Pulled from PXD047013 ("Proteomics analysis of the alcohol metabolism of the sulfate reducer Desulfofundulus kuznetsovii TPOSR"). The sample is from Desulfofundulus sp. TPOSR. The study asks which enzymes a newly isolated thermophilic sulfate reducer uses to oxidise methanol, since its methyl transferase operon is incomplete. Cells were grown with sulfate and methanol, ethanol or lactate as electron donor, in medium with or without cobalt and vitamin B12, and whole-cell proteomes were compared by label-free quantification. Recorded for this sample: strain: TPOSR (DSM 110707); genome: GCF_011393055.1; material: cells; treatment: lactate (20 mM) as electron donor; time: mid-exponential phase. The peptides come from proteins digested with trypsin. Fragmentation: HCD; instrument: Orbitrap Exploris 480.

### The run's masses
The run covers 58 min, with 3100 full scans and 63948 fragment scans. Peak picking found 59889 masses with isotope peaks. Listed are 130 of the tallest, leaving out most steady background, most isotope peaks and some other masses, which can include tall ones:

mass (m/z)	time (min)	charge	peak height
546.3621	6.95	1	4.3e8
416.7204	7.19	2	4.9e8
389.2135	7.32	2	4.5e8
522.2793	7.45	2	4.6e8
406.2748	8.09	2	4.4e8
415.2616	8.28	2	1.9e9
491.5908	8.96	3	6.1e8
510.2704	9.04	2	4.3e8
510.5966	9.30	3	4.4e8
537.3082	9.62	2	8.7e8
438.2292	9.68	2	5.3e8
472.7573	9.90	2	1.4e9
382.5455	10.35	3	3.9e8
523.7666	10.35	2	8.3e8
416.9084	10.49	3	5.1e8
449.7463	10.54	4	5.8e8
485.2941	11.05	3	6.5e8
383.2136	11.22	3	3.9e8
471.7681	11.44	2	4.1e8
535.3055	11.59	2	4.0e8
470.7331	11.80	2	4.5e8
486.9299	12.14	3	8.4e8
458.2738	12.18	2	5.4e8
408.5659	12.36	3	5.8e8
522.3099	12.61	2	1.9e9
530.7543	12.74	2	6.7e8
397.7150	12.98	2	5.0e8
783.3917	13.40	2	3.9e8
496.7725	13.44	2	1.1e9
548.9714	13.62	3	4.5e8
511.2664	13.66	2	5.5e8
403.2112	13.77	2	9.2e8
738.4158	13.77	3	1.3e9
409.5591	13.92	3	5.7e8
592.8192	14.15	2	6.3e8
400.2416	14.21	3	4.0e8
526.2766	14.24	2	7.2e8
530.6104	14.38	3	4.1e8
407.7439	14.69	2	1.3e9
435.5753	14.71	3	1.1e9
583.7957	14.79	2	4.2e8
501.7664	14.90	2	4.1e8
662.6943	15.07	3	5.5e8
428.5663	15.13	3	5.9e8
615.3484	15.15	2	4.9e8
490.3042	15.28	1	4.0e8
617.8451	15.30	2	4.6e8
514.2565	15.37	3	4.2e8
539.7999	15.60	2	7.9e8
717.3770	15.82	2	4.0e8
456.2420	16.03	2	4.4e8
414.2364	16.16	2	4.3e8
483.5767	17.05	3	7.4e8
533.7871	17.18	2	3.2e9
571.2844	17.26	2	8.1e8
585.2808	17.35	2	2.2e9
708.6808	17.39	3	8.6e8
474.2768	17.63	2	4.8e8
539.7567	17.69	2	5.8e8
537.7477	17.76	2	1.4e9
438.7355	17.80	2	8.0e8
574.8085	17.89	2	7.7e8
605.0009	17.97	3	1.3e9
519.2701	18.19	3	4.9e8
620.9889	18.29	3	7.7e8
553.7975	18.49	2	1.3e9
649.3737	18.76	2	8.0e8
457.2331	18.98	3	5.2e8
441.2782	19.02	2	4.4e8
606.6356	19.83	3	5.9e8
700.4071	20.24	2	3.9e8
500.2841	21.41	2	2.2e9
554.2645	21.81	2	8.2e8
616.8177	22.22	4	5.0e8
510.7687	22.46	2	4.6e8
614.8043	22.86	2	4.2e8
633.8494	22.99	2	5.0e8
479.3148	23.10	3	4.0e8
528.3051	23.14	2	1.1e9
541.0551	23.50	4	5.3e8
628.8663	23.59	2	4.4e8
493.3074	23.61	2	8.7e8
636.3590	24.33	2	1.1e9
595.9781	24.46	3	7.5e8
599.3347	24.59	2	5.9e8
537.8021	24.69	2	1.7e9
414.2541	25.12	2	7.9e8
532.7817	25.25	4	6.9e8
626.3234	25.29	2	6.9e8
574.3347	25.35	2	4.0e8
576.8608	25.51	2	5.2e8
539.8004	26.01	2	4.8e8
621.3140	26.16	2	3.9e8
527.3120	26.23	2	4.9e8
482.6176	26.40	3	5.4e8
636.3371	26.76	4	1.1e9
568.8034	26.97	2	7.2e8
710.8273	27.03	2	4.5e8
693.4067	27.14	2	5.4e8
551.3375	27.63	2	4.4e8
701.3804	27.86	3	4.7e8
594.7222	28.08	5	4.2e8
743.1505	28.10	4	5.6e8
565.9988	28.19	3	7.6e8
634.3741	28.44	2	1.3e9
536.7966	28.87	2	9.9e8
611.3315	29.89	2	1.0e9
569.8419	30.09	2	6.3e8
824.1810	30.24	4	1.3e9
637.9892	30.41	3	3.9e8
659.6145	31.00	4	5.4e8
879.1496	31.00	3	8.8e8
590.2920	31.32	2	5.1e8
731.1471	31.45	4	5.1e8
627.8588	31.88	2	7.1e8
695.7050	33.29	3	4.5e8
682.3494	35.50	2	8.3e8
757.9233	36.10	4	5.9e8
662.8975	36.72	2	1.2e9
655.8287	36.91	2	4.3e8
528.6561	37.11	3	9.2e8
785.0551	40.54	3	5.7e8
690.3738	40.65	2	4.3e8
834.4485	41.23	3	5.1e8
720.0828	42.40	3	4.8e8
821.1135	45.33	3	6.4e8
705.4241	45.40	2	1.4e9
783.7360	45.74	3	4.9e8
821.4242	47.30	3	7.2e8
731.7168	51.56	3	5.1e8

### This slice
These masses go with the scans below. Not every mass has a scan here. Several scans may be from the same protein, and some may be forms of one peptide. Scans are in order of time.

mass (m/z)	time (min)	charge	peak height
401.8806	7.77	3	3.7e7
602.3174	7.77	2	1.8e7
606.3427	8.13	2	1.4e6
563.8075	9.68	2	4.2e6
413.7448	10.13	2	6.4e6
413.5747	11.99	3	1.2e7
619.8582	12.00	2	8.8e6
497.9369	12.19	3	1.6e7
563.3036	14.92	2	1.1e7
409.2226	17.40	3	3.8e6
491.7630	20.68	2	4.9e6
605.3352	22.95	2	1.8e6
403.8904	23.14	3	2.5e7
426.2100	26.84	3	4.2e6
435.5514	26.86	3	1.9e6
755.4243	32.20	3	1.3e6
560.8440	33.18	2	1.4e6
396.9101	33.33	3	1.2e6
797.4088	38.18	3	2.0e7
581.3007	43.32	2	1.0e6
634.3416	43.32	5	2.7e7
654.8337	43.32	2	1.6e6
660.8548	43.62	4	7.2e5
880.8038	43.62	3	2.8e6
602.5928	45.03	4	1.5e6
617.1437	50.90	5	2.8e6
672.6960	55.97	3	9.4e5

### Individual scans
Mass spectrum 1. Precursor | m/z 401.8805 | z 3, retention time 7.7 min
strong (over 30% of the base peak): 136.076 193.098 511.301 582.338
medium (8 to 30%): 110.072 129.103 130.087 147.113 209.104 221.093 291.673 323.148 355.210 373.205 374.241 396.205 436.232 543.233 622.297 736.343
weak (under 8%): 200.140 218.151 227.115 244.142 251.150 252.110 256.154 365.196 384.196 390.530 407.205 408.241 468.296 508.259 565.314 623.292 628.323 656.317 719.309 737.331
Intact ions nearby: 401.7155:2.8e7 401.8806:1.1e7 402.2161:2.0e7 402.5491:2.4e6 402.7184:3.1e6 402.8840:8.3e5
First choice: SRYTNNLHAK
Estimated confidence: very high
Protein: Rubredoxin-like domain-containing protein (SAMN02745219_03240, A0A1M6LTJ8, Desulfofundulus thermosubterraneus)
Identified fragments: 110.072 Imm-H; 129.103 y1-H2O; 130.087 y1-NH3; 136.076 Imm-Y; 147.113 y1; 200.140 y2-H2O; 209.104 int(HA); 218.151 y2; 227.115 b2-NH3; 244.142 b2; 251.150 int(LH); 291.673 y5++; 355.210 y3; 365.196 int(NLH); 396.205 p-NH3+++; 407.205 b3; 436.232 int(NLHA); 468.296 y4; 508.259 b4; 565.314 y5-NH3; 582.338 y5; 622.297 b5; 719.309 b6-NH3; 736.343 b6

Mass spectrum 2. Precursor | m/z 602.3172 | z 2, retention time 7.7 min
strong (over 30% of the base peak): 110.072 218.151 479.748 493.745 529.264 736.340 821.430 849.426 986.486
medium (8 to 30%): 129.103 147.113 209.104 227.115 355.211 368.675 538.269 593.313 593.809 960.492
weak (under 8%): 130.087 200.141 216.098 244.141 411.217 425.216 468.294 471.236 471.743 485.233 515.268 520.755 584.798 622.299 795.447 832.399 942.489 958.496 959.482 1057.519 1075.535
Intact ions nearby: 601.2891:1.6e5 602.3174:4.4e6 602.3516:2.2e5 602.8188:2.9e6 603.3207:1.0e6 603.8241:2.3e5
The same neutral mass as scan 1, at another charge and at about the same time. Recurring here: scan 1's b2, b5, b6, y1, y2, y3 and y4.
First choice: SRYTNNLHAK
Estimated confidence: very high
Protein: Rubredoxin-like domain-containing protein (SAMN02745219_03240, A0A1M6LTJ8, Desulfofundulus thermosubterraneus)
Identified fragments: 110.072 Imm-H; 129.103 y1-H2O; 130.087 y1-NH3; 147.113 y1; 200.141 y2-H2O; 209.104 int(HA); 216.098 int(TN); 218.151 y2; 227.115 b2-NH3; 244.141 b2; 355.211 y3; 368.675 b6++; 425.216 b7++; 468.294 y4; 471.743 y8-H2O++; 485.233 b8-NH3++; 493.745 b8++; 520.755 b9-NH3++; 529.264 b9++; 593.313 p-H2O++; 593.809 p-NH3++; 622.299 b5; 736.340 b6; 821.430 a7; 832.399 b7-NH3; 849.426 b7; 942.489 y8-H2O; 960.492 y8; 986.486 b8; 1057.519 b9

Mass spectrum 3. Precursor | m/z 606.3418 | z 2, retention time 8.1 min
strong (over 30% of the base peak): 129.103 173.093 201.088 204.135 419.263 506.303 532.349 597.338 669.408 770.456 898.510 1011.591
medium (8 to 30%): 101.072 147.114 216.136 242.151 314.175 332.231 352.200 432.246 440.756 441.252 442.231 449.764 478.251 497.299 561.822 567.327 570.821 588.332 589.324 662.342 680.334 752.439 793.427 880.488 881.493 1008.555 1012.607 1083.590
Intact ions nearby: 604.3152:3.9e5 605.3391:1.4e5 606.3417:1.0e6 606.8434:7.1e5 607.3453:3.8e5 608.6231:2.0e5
First choice: AEIQTHISKGK
Estimated confidence: very high
Protein: Rubredoxin-like domain-containing protein (SAMN02745219_03240, A0A1M6LTJ8, Desulfofundulus thermosubterraneus)
Identified fragments: 101.072 Imm-Q; 129.103 y1-H2O; 147.114 y1; 173.093 a2; 201.088 b2; 204.135 y2; 216.136 int(SK); 242.151 int(IQ); 314.175 b3; 332.231 y3; 352.200 int(THI); 419.263 y4; 440.756 y8-H2O++; 441.252 y8-NH3++; 442.231 b4; 449.764 y8++; 497.299 y9-H2O++; 506.303 y9++; 532.349 y5; 561.822 y10-H2O++; 570.821 y10++; 597.338 p-H2O++; 669.408 y6; 680.334 b6; 752.439 y7-H2O; 770.456 y7; 793.427 b7; 880.488 y8-H2O; 881.493 y8-NH3; 898.510 y8; 1008.555 b9; 1011.591 y9

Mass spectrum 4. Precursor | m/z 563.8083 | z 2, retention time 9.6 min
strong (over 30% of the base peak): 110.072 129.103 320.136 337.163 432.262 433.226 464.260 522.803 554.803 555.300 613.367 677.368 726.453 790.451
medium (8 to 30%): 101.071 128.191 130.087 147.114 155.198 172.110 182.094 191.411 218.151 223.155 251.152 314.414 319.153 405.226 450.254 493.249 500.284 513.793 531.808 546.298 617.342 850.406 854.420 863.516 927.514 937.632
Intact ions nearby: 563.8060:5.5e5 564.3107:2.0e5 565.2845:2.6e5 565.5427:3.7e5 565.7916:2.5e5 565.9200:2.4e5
First choice: QAHILAQM(+15.99)AK
Estimated confidence: very high
Protein: Rubredoxin-like domain-containing protein (SAMN02745219_03240, A0A1M6LTJ8, Desulfofundulus thermosubterraneus)
Identified fragments: 101.071 a1; 110.072 Imm-H; 129.103 y1-H2O; 130.087 y1-NH3; 147.114 y1; 172.110 a2; 182.094 b2-H2O; 218.151 y2; 223.155 int(HI-CO); 251.152 int(HI); 319.153 b3-H2O; 320.136 b3-NH3; 337.163 b3; 432.262 y8-CH4SO++; 433.226 b4-NH3; 450.254 b4; 464.260 y8++; 493.249 y4; 500.284 y5-CH4SO; 531.808 p-CH4SO++; 546.298 b5-NH3; 554.803 p-H2O++; 555.300 p-NH3++; 613.367 y6-CH4SO; 617.342 b6-NH3; 677.368 y6; 726.453 y7-CH4SO; 790.451 y7; 863.516 y8-CH4SO; 927.514 y8

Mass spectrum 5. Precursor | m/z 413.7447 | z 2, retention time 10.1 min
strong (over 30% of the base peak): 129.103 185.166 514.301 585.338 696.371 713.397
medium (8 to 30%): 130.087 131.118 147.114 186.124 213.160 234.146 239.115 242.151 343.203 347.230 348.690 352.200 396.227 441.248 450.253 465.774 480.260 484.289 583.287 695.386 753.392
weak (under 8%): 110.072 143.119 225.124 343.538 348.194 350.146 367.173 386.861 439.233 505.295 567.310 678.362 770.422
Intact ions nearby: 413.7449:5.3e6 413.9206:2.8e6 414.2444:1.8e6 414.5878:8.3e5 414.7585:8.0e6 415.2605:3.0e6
First choice: IQTHISK
Estimated confidence: very high
Protein: Rubredoxin-like domain-containing protein (SAMN02745219_03240, A0A1M6LTJ8, Desulfofundulus thermosubterraneus)
Identified fragments: 110.072 Imm-H; 129.103 y1-H2O; 130.087 y1-NH3; 147.114 y1; 225.124 b2-NH3; 234.146 y2; 239.115 int(TH); 242.151 b2; 343.203 b3; 347.230 y3; 348.194 y6-H2O++; 348.690 y6-NH3++; 352.200 int(THI); 367.173 int(QTH); 439.233 int(THIS); 480.260 b4; 484.289 y4; 585.338 y5; 695.386 y6-H2O; 696.371 y6-NH3; 713.397 y6

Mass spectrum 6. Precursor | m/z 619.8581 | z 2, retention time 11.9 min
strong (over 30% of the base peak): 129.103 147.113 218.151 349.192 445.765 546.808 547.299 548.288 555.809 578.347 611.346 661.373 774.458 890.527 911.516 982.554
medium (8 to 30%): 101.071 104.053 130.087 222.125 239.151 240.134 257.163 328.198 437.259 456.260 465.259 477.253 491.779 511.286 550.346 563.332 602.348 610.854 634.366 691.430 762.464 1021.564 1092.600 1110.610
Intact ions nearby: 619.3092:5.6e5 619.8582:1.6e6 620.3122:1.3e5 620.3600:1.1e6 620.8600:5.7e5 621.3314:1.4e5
First choice: KQAHILAQMAK
Estimated confidence: very high
Protein: Rubredoxin-like domain-containing protein (SAMN02745219_03240, A0A1M6LTJ8, Desulfofundulus thermosubterraneus)
Identified fragments: 101.071 Imm-Q; 104.053 Imm-M; 129.103 y1-H2O; 130.087 y1-NH3; 147.113 y1; 218.151 y2; 239.151 b2-H2O; 240.134 b2-NH3; 257.163 b2; 328.198 b3; 349.192 y3; 445.765 b8++; 456.260 y8++; 465.259 b4; 477.253 y4; 491.779 y9++; 511.286 b9++; 546.808 b10++; 547.299 y10-NH3++; 548.288 y5; 550.346 a5; 555.809 y10++; 578.347 b5; 610.854 p-H2O++; 611.346 p-NH3++; 661.373 y6; 691.430 b6; 762.464 b7; 774.458 y7; 890.527 b8; 911.516 y8; 982.554 y9; 1021.564 b9; 1092.600 b10; 1110.610 y10

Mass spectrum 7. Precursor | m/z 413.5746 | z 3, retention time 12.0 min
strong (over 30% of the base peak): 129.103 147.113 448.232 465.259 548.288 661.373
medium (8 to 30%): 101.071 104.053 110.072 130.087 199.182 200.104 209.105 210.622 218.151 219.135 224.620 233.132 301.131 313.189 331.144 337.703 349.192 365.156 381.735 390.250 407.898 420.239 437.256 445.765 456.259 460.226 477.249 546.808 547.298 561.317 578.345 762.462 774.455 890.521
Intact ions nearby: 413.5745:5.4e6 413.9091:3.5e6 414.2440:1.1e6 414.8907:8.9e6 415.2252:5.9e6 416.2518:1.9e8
Same neutral mass as scan 6, in a different charge state and at about the same time. Recurring here: that scan's y1, y2, y3, y4, y5, y6, y7 and y8++.
First choice: KQAHILAQMAK
Estimated confidence: very high
Protein: Rubredoxin-like domain-containing protein (SAMN02745219_03240, A0A1M6LTJ8, Desulfofundulus thermosubterraneus)
Identified fragments: 101.071 Imm-Q; 104.053 Imm-M; 110.072 Imm-H; 129.103 y1-H2O; 130.087 y1-NH3; 147.113 y1; 200.104 int(QA); 209.105 int(AH); 218.151 y2; 224.620 b4-NH3++; 233.132 b4++; 313.189 int(LAQ); 331.144 int(AQM); 337.703 b6-NH3++; 349.192 y3; 381.735 b7++; 407.898 p-NH3+++; 437.256 b8-NH3++; 445.765 b8++; 448.232 b4-NH3; 456.259 y8++; 460.226 y4-NH3; 465.259 b4; 477.249 y4; 546.808 b10++; 547.298 y10-NH3++; 548.288 y5; 561.317 b5-NH3; 578.345 b5; 661.373 y6; 762.462 b7; 774.455 y7; 890.521 b8

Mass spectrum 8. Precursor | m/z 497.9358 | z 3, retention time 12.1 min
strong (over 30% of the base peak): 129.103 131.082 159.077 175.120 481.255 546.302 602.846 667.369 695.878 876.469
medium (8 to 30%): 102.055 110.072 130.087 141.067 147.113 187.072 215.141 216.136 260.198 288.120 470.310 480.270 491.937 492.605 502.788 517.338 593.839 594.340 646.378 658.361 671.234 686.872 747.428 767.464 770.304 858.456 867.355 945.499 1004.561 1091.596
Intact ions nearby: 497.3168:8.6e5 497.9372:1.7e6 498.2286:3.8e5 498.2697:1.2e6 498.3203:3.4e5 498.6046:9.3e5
First choice: TGELSKETEEKLK
Estimated confidence: very high
Protein: ATP synthase subunit alpha (atpA, A0A1M6HP06, Desulfofundulus thermosubterraneus)
Identified fragments: 102.055 Imm-E; 129.103 y1-H2O; 130.087 y1-NH3; 131.082 a2; 141.067 b2-H2O; 147.113 y1; 159.077 b2; 187.072 int(GE); 216.136 int(SK); 260.198 y2; 288.120 b3; 491.937 p-H2O+++; 502.788 y8++; 517.338 y4; 546.302 y9++; 593.839 y10-H2O++; 594.340 y10-H2O++ iso1; 602.846 y10++; 646.378 y5; 658.361 y11-H2O++; 667.369 y11++; 686.872 y12-H2O++; 695.878 y12++; 747.428 y6; 858.456 y7-H2O; 876.469 y7; 1004.561 y8; 1091.596 y9

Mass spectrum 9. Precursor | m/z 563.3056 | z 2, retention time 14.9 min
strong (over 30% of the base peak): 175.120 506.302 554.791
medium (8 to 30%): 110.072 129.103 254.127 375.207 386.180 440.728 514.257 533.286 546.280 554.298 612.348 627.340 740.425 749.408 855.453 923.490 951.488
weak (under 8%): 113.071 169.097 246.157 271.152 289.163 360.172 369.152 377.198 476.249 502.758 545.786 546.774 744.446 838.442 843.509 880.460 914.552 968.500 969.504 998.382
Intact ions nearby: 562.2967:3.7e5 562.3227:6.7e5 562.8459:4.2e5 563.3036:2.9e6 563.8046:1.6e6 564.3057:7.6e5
First choice: NRDLLHMAR
Estimated confidence: very high
Protein: Flagellar biosynthesis protein FlhF (SAMN02745219_01568, A0A1M6FVQ5, Desulfofundulus thermosubterraneus)
Identified fragments: 110.072 Imm-H; 175.120 y1; 246.157 y2; 254.127 b2-NH3; 271.152 b2; 360.172 y3-NH3; 369.152 b3-NH3; 375.207 b6++; 377.198 y3; 386.180 b3; 440.728 b7++; 476.249 b8++; 514.257 y4; 554.298 p-H2O++; 554.791 p-NH3++; 612.348 b5; 627.340 y5; 740.425 y6; 749.408 b6; 855.453 y7; 923.490 a8; 951.488 b8

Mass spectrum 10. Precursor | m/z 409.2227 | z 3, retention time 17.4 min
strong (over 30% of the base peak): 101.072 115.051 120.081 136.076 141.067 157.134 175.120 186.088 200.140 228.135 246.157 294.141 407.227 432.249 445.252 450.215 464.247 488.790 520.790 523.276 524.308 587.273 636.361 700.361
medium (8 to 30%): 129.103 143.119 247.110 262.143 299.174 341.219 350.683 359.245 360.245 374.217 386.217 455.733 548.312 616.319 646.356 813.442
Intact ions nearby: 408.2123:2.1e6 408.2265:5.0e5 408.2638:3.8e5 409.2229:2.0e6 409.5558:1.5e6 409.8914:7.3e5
First choice: GGALNLIHQM(+15.99)R
Estimated confidence: very high
Protein: Flagellar biosynthesis protein FlhF (SAMN02745219_01568, A0A1M6FVQ5, Desulfofundulus thermosubterraneus)
Identified fragments: 101.072 Imm-Q; 115.051 b2; 175.120 y1; 186.088 b3; 262.143 y4-CH4SO++; 294.141 y4++; 299.174 b4; 341.219 int(LNL); 350.683 y5++; 386.217 y3-CH4SO; 407.227 y6++; 432.249 y7-CH4SO++; 450.215 y3; 455.733 y7-NH3++; 464.247 y7++; 488.790 y8-CH4SO++; 520.790 y8++; 523.276 y4-CH4SO; 587.273 y4; 636.361 y5-CH4SO; 700.361 y5; 813.442 y6

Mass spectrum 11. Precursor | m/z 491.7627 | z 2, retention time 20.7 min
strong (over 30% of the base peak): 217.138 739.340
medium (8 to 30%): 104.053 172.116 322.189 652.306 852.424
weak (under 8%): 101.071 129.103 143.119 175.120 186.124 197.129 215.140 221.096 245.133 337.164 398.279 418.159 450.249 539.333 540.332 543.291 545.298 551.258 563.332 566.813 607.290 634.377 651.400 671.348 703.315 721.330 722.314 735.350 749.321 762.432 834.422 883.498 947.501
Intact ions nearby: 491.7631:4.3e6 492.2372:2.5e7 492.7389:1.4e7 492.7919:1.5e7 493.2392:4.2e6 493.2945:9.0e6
First choice: QAHILAQMA
Estimated confidence: moderate
Protein: Rubredoxin-like domain-containing protein (SAMN02745219_03240, A0A1M6LTJ8, Desulfofundulus thermosubterraneus), if the peptide is right
Identified fragments: 101.071 a1; 104.053 Imm-M; 221.096 y2; 337.164 b3; 450.249 b4; 563.332 b5; 634.377 b6; 762.432 b7

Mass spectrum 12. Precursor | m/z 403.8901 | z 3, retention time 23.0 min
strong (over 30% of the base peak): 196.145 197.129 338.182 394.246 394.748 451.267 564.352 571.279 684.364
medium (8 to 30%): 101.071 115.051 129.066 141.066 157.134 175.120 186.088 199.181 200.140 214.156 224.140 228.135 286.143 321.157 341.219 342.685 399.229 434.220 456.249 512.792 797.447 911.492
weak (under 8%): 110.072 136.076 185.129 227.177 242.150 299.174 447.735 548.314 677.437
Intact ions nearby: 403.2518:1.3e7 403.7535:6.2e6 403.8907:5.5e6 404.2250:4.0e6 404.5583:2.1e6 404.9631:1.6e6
Compared with scan 10, this peptide measures about 16.00 Da lighter. The peaks in common include that scan's b2, b3, b4 and y1. Shifted by that mass, divided by the ion's charge: that scan's y3 to 434.220, y4 to 571.279, y4++ to 286.143, y5 to 684.364, y5++ to 342.685.
First choice: GGALNLIHQMR
Estimated confidence: very high
Protein: Flagellar biosynthesis protein FlhF (SAMN02745219_01568, A0A1M6FVQ5, Desulfofundulus thermosubterraneus)
Identified fragments: 101.071 Imm-Q; 110.072 Imm-H; 115.051 b2; 175.120 y1; 186.088 b3; 242.150 int(GAL); 286.143 y4++; 299.174 b4; 341.219 int(LNL); 342.685 y5++; 399.229 y6++; 434.220 y3; 447.735 y7-NH3++; 456.249 y7++; 512.792 y8++; 548.314 y9++; 571.279 y4; 684.364 y5; 797.447 y6; 911.492 y7

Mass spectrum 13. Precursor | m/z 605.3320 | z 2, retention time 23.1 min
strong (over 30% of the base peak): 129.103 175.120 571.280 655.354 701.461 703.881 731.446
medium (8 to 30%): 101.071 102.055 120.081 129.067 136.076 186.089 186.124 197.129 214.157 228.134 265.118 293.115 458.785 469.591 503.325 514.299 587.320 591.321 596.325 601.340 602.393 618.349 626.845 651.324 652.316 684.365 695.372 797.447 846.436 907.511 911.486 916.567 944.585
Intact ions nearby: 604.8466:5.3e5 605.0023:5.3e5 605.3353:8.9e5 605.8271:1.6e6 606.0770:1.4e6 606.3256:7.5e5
The same neutral mass as scan 12, in a different charge state and at about the same time. Recurring here: scan 12's b3, y1, y4, y5, y6 and y7.
First choice: GGALNLIHQMR
Estimated confidence: very high
Protein: Flagellar biosynthesis protein FlhF (SAMN02745219_01568, A0A1M6FVQ5, Desulfofundulus thermosubterraneus)
Identified fragments: 101.071 Imm-Q; 175.120 y1; 186.089 b3; 571.280 y4; 596.325 p-H2O++; 684.365 y5; 797.447 y6; 911.486 y7

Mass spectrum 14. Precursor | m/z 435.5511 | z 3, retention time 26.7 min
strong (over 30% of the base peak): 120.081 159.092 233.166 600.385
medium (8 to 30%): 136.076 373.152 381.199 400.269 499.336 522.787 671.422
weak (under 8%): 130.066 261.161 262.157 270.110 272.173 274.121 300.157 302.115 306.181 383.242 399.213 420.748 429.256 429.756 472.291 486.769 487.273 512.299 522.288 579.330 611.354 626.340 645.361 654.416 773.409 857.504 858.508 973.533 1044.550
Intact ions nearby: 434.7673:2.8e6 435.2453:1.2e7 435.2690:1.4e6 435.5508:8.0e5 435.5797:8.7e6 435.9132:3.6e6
First choice: YPGDVFNLHSR
Estimated confidence: moderate
Protein: ATP synthase subunit alpha (atpA, A0A1M6HP06, Desulfofundulus thermosubterraneus), if the peptide is right
Identified fragments: 120.081 Imm-F; 136.076 Imm-Y; 270.110 int(PGD); 381.199 y3-H2O; 399.213 y3; 512.299 y4; 626.340 y5; 773.409 y6

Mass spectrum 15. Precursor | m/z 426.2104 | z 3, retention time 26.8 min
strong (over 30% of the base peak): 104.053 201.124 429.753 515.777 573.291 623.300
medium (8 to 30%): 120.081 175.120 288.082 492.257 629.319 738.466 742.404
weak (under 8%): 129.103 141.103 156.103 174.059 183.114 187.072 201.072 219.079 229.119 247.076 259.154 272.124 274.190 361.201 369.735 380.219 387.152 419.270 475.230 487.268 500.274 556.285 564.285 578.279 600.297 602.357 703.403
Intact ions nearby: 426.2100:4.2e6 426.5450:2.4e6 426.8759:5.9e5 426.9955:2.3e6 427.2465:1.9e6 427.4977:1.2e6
First choice: MDGDVLERWR
Estimated confidence: very high
Protein: Flagellar biosynthesis protein FlhF (SAMN02745219_01568, A0A1M6FVQ5, Desulfofundulus thermosubterraneus)
Identified fragments: 104.053 Imm-M; 175.120 y1; 219.079 a2; 247.076 b2; 259.154 y3++; 272.124 int(GDV); 288.082 int(DGD); 361.201 y2; 380.219 y5++; 387.152 int(DGDV); 429.753 y6++; 487.268 y7++; 500.274 y3-NH3; 515.777 y8++; 564.285 y9-H2O++; 573.291 y9++; 629.319 y4-NH3; 742.404 y5-NH3

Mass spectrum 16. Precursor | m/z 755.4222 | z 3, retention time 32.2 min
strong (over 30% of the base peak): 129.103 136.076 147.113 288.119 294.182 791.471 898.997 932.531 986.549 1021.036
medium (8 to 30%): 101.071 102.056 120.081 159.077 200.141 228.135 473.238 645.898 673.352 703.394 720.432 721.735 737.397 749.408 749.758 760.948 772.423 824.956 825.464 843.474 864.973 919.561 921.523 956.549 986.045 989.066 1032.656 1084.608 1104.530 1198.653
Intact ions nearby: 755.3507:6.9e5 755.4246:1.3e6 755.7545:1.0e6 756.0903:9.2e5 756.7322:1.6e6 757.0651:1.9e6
Against scan 8, the neutral mass is about 772.46 Da heavier. Recurring here: scan 8's b2, b3 and y1. Moved by the same mass, divided by the ion's charge: scan 8's y2 to 1032.656 (y9 here), y9++ to 932.531 (y16++ here), y10++ to 989.066 (y17++ here).
First choice: TGELSKETEEKLKAAIIEFK
Estimated confidence: very high
Protein: ATP synthase subunit alpha (atpA, A0A1M6HP06, Desulfofundulus thermosubterraneus)
Identified fragments: 102.056 Imm-E; 120.081 Imm-F; 129.103 y1-H2O; 147.113 y1; 159.077 b2; 200.141 int(KA); 288.119 b3; 294.182 y2; 673.352 b12++; 703.394 y6-NH3; 720.432 y6; 721.735 y19+++; 737.397 b13++; 749.408 p-H2O+++; 791.471 y7; 824.956 y14++; 825.464 y14++ iso1; 864.973 b16++; 919.561 y8; 921.523 b17++; 932.531 y16++; 986.045 b18++; 986.549 b18++ iso1; 989.066 y17++; 1032.656 y9

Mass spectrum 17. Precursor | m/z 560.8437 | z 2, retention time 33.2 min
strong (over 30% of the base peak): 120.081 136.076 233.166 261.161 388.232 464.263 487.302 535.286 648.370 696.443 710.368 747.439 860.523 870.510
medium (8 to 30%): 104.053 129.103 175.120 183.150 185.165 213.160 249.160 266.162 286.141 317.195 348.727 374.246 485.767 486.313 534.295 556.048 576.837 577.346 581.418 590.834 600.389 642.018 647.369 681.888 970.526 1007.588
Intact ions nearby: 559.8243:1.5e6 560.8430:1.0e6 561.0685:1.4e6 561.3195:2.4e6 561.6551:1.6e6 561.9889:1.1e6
First choice: IFLVLSATTR
Estimated confidence: very high
Protein: Flagellar biosynthesis protein FlhF (SAMN02745219_01568, A0A1M6FVQ5, Desulfofundulus thermosubterraneus)
Identified fragments: 120.081 Imm-F; 175.120 y1; 185.165 int(LV-CO); 213.160 int(LV); 233.166 a2; 261.161 b2; 374.246 b3; 535.286 y5; 648.370 y6; 747.439 y7; 860.523 y8; 1007.588 y9
Probable co-eluting peptide: VNIVVHGHNPLLSEMIVAAAR, 4+, precursor 560.82. Ions: 317.195 y3; 388.232 y4; 487.302 y5; 600.389 y6; 970.526 b9

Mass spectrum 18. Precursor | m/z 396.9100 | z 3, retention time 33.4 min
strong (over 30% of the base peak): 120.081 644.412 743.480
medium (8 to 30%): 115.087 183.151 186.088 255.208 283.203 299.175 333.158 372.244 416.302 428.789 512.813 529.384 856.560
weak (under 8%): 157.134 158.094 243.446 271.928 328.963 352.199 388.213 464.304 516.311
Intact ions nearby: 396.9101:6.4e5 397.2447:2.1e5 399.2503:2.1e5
First choice: unknown

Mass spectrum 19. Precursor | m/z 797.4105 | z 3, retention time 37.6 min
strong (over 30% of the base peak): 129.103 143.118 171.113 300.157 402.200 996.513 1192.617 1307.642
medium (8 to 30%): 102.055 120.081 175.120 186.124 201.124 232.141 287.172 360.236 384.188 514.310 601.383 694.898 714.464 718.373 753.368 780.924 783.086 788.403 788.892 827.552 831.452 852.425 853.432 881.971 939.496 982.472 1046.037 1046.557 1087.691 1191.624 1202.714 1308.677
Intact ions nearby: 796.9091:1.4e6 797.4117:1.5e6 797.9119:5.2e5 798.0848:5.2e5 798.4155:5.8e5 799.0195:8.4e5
First choice: GLEVNDTTGDGEDFLLLQLKGR
Estimated confidence: high
Protein: Flagellar biosynthesis protein FlhF (SAMN02745219_01568, A0A1M6FVQ5, Desulfofundulus thermosubterraneus)
Identified fragments: 102.055 Imm-E; 120.081 Imm-F; 143.118 a2; 171.113 b2; 175.120 y1; 186.124 int(KG); 232.141 y2; 300.157 b3; 360.236 y3; 601.383 y5; 694.898 y12++; 714.464 y6; 780.924 y14++; 827.552 y7; 831.452 y15++; 881.971 y16++; 939.496 y17++; 996.513 y18++; 1046.037 y19++; 1087.691 y9; 1202.714 y10

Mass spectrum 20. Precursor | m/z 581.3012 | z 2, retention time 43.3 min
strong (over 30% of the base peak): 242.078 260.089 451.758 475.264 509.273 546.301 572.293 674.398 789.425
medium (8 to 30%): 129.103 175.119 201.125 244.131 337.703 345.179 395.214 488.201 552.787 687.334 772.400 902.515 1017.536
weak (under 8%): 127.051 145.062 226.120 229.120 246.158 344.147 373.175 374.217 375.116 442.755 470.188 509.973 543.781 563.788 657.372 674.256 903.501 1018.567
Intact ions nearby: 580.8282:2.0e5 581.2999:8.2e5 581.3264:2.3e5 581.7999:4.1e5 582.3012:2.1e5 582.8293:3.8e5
First choice: GSDLDKATQAR
Estimated confidence: very high
Protein: ATP synthase subunit alpha (atpA, A0A1M6HP06, Desulfofundulus thermosubterraneus)
Identified fragments: 127.051 b2-H2O; 145.062 b2; 175.119 y1; 201.125 int(DL-CO); 229.120 int(DL); 242.078 b3-H2O; 244.131 int(DK); 246.158 y2; 260.089 b3; 337.703 y6++; 344.147 int(DLD); 345.179 a4; 373.175 b4; 374.217 y3; 395.214 y7++; 442.755 y8-H2O++; 451.758 y8++; 470.188 b5-H2O; 475.264 y4; 488.201 b5; 509.273 y9++; 543.781 y10-H2O++; 546.301 y5; 552.787 y10++; 572.293 p-H2O++; 657.372 y6-NH3; 674.398 y6; 687.334 b7; 772.400 y7-NH3; 789.425 y7; 902.515 y8; 1017.536 y9

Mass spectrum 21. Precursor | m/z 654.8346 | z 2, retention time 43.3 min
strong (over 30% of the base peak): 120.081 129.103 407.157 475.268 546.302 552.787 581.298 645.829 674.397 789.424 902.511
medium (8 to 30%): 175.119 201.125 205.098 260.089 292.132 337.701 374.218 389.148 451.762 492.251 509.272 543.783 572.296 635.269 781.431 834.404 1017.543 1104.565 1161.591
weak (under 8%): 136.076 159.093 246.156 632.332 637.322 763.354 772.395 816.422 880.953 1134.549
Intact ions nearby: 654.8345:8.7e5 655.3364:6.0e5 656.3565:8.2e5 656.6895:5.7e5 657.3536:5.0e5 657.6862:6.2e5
Relative to scan 20, this peptide measures about 147.07 Da heavier. The two peak together, so the shorter may have broken off the longer in the ion source. Recurring here: that scan's y6, y6++, y7, y8, y8++, y9, y9++ and y10++. Shifted by that mass: that scan's b2 to 292.132 (b3 here), b3 to 407.157 (b4 here), b5 to 635.269 (b6 here), b7 to 834.404 (b8 here).
First choice: FGSDLDKATQAR
Estimated confidence: very high
Protein: ATP synthase subunit alpha (atpA, A0A1M6HP06, Desulfofundulus thermosubterraneus)
Identified fragments: 120.081 Imm-F; 175.119 y1; 205.098 b2; 246.156 y2; 260.089 int(GSD); 292.132 b3; 337.701 y6++; 374.218 y3; 389.148 b4-H2O; 407.157 b4; 451.762 y8++; 475.268 y4; 509.272 y9++; 543.783 y10-H2O++; 546.302 y5; 552.787 y10++; 572.296 y11-H2O++; 581.298 y11++; 635.269 b6; 645.829 p-H2O++; 674.397 y6; 772.395 y7-NH3; 789.424 y7; 834.404 b8; 902.511 y8; 1017.543 y9; 1104.565 y10; 1134.549 b11; 1161.591 y11

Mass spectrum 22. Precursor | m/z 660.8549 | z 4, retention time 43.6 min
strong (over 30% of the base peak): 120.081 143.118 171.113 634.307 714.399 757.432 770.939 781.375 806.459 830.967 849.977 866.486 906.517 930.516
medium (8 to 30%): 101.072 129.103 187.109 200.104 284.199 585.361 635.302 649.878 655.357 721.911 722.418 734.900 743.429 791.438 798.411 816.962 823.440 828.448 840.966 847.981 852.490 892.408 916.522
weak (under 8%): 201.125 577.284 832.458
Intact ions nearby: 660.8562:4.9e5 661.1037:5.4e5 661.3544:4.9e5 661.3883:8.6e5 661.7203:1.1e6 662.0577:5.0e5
First choice: LRLDLAQYRELAAFAQFGSDLDK
Estimated confidence: high
Protein: ATP synthase subunit alpha (atpA, A0A1M6HP06, Desulfofundulus thermosubterraneus)
Identified fragments: 101.072 Imm-Q; 120.081 Imm-F; 129.103 y1-H2O; 200.104 int(AQ); 577.284 y5; 634.307 y6; 721.911 b12++; 722.418 b12++ iso1; 757.432 b13++; 781.375 y7; 830.967 b14++; 866.486 b15++; 892.408 y8-NH3; 930.516 b16++

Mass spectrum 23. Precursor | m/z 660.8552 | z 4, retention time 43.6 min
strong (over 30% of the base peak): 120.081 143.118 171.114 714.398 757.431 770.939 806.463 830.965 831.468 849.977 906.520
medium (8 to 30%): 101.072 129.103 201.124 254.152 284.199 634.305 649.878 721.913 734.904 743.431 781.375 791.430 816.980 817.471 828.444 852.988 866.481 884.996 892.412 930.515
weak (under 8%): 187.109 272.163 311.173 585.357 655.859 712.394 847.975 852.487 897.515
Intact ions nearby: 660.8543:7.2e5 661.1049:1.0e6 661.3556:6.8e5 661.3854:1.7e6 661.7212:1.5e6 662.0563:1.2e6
The same precursor as scan 22 and at about the same time. Recurring here: that scan's b12++, b13++, b14++, b15++, b16++, y6 and y7.
First choice: LRLDLAQYRELAAFAQFGSDLDK
Estimated confidence: high
Protein: ATP synthase subunit alpha (atpA, A0A1M6HP06, Desulfofundulus thermosubterraneus)
Identified fragments: 101.072 Imm-Q; 120.081 Imm-F; 129.103 y1-H2O; 634.305 y6; 721.913 b12++; 757.431 b13++; 781.375 y7; 830.965 b14++; 831.468 b14++ iso1; 866.481 b15++; 892.412 y8-NH3; 930.515 b16++

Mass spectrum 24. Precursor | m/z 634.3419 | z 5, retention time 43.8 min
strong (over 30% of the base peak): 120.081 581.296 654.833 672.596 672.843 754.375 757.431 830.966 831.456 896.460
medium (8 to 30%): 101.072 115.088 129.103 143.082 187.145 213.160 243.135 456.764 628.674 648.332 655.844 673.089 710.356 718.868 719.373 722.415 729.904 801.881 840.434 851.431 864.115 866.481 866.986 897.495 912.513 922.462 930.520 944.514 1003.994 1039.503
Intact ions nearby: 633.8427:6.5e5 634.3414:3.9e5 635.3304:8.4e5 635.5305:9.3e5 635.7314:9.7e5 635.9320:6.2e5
Against scan 23, this peptide measures about 527.28 Da heavier. The peaks in common include that scan's b13++, b14++, b15++ and b16++.
First choice: LRLDLAQYRELAAFAQFGSDLDKATQAR
Estimated confidence: low
Protein: ATP synthase subunit alpha (atpA, A0A1M6HP06, Desulfofundulus thermosubterraneus), if the peptide is right
Identified fragments: 101.072 Imm-Q; 120.081 Imm-F; 581.296 y11++; 654.833 y12++; 710.356 y13-NH3++; 718.868 y13++; 719.373 y13++ iso1; 754.375 y14++; 757.431 b13++; 830.966 b14++; 866.481 b15++; 866.986 b15++ iso1; 930.520 b16++

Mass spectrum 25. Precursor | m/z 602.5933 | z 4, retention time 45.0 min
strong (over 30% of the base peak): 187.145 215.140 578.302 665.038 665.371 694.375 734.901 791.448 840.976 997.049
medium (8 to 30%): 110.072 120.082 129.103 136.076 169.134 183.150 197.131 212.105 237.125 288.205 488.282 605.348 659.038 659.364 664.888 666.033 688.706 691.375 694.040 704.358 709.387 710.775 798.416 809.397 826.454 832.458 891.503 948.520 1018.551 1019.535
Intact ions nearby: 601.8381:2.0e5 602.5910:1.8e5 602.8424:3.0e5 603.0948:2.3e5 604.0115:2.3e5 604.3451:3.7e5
First choice: LTISPNTVLSLLHWKTDAEIR
Estimated confidence: very high
Protein: Helicase conserved C-terminal domain-containing protein (SAMN02745219_00270, A0A1M6B0Z4, Desulfofundulus thermosubterraneus)
Identified fragments: 110.072 Imm-H; 187.145 a2; 197.131 b2-H2O; 212.105 int(PN); 215.140 b2; 288.205 y2; 488.282 y4; 578.302 y9++; 665.038 y17+++; 665.371 y17+++ iso1; 691.375 y11++; 694.040 y18+++; 694.375 y18+++ iso1; 704.358 y6; 709.387 b7-H2O; 734.901 y12++; 791.448 y13++; 826.454 b8; 832.458 y7; 840.976 y14++; 891.503 y15++; 948.520 y16++; 997.049 y17++; 1018.551 y8

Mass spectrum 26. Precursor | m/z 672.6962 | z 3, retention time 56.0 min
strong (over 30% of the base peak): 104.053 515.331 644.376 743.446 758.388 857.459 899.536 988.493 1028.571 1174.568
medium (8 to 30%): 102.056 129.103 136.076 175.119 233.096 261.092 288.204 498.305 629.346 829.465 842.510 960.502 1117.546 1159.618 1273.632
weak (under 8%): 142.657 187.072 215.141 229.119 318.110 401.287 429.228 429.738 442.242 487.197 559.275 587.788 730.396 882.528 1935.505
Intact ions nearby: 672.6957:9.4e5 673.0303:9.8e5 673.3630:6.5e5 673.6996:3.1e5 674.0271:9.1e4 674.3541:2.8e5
First choice: RLLDMEVMEGVVENLLR
Estimated confidence: very high
Protein: Flagellar biosynthesis protein FlhF (SAMN02745219_01568, A0A1M6FVQ5, Desulfofundulus thermosubterraneus)
Identified fragments: 102.056 Imm-E; 104.053 Imm-M; 175.119 y1; 187.072 int(EG); 229.119 int(LD); 233.096 int(ME-CO); 261.092 int(ME); 288.204 y2; 318.110 int(MEG); 401.287 y3; 429.228 b7++; 498.305 b4; 515.331 y4; 559.275 b9++; 587.788 b10++; 629.346 b5; 644.376 y5; 730.396 a6; 743.446 y6; 758.388 b6; 829.465 a7; 842.510 y7; 857.459 b7; 899.536 y8; 960.502 a8; 988.493 b8; 1028.571 y9; 1117.546 b9; 1159.618 y10; 1174.568 b10; 1273.632 b11

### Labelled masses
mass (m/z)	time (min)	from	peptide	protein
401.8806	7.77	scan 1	SRYTNNLHAK	Rubredoxin-like domain-containing protein (A0A1M6LTJ8)
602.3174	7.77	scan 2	SRYTNNLHAK	Rubredoxin-like domain-containing protein (A0A1M6LTJ8)
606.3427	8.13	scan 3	AEIQTHISKGK	Rubredoxin-like domain-containing protein (A0A1M6LTJ8)
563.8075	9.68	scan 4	QAHILAQM(+15.99)AK	Rubredoxin-like domain-containing protein (A0A1M6LTJ8)
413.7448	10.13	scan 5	IQTHISK	Rubredoxin-like domain-containing protein (A0A1M6LTJ8)
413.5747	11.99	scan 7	KQAHILAQMAK	Rubredoxin-like domain-containing protein (A0A1M6LTJ8)
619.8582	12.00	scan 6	KQAHILAQMAK	Rubredoxin-like domain-containing protein (A0A1M6LTJ8)
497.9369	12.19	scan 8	TGELSKETEEKLK	atpA
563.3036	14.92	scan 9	NRDLLHMAR	Flagellar biosynthesis protein FlhF (A0A1M6FVQ5)
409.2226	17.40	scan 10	GGALNLIHQM(+15.99)R	Flagellar biosynthesis protein FlhF (A0A1M6FVQ5)
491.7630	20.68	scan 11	QAHILAQMA (uncertain)	Rubredoxin-like domain-containing protein (A0A1M6LTJ8), if the peptide is right
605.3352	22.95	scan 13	GGALNLIHQMR	Flagellar biosynthesis protein FlhF (A0A1M6FVQ5)
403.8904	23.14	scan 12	GGALNLIHQMR	Flagellar biosynthesis protein FlhF (A0A1M6FVQ5)
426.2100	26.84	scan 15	MDGDVLERWR	Flagellar biosynthesis protein FlhF (A0A1M6FVQ5)
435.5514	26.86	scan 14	YPGDVFNLHSR (uncertain)	atpA, if the peptide is right
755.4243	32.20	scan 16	TGELSKETEEKLKAAIIEFK	atpA
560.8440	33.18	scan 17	IFLVLSATTR	Flagellar biosynthesis protein FlhF (A0A1M6FVQ5)
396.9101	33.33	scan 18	unknown	-
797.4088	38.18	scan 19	GLEVNDTTGDGEDFLLLQLKGR	Flagellar biosynthesis protein FlhF (A0A1M6FVQ5)
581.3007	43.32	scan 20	GSDLDKATQAR	atpA
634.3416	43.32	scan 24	LRLDLAQYRELAAFAQFGSDLDKATQAR (uncertain)	atpA, if the peptide is right
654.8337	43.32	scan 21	FGSDLDKATQAR	atpA
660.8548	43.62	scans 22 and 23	LRLDLAQYRELAAFAQFGSDLDK	atpA
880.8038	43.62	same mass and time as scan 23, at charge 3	LRLDLAQYRELAAFAQFGSDLDK	atpA
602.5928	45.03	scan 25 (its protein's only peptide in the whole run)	LTISPNTVLSLLHWKTDAEIR	Helicase conserved C-terminal domain-containing protein (A0A1M6B0Z4) (rests on one peptide)
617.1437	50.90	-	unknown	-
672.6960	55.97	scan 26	RLLDMEVMEGVVENLLR	Flagellar biosynthesis protein FlhF (A0A1M6FVQ5)

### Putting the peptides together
- Scans 1, 2, 3, 4, 5, 6 and 7: 5 peptides of Rubredoxin-like domain-containing protein (SAMN02745219_03240, A0A1M6LTJ8, Desulfofundulus thermosubterraneus). These scans cover residues 45-54 and 87-108 of its 110 residues. Scan 11 may belong here too.
- Scans 8, 16, 20, 21, 22 and 23: 5 peptides of ATP synthase subunit alpha (atpA, A0A1M6HP06, Desulfofundulus thermosubterraneus). These scans cover residues 386-413 and 482-501 of its 509 residues. Scans 14 and 24 may belong here too.
- Scans 9, 10, 12, 13, 15, 17, 19 and 26: 6 peptides of Flagellar biosynthesis protein FlhF (SAMN02745219_01568, A0A1M6FVQ5, Desulfofundulus thermosubterraneus). These scans cover residues 159-168, 170-208, 336-354 and 376-386 of its 428 residues.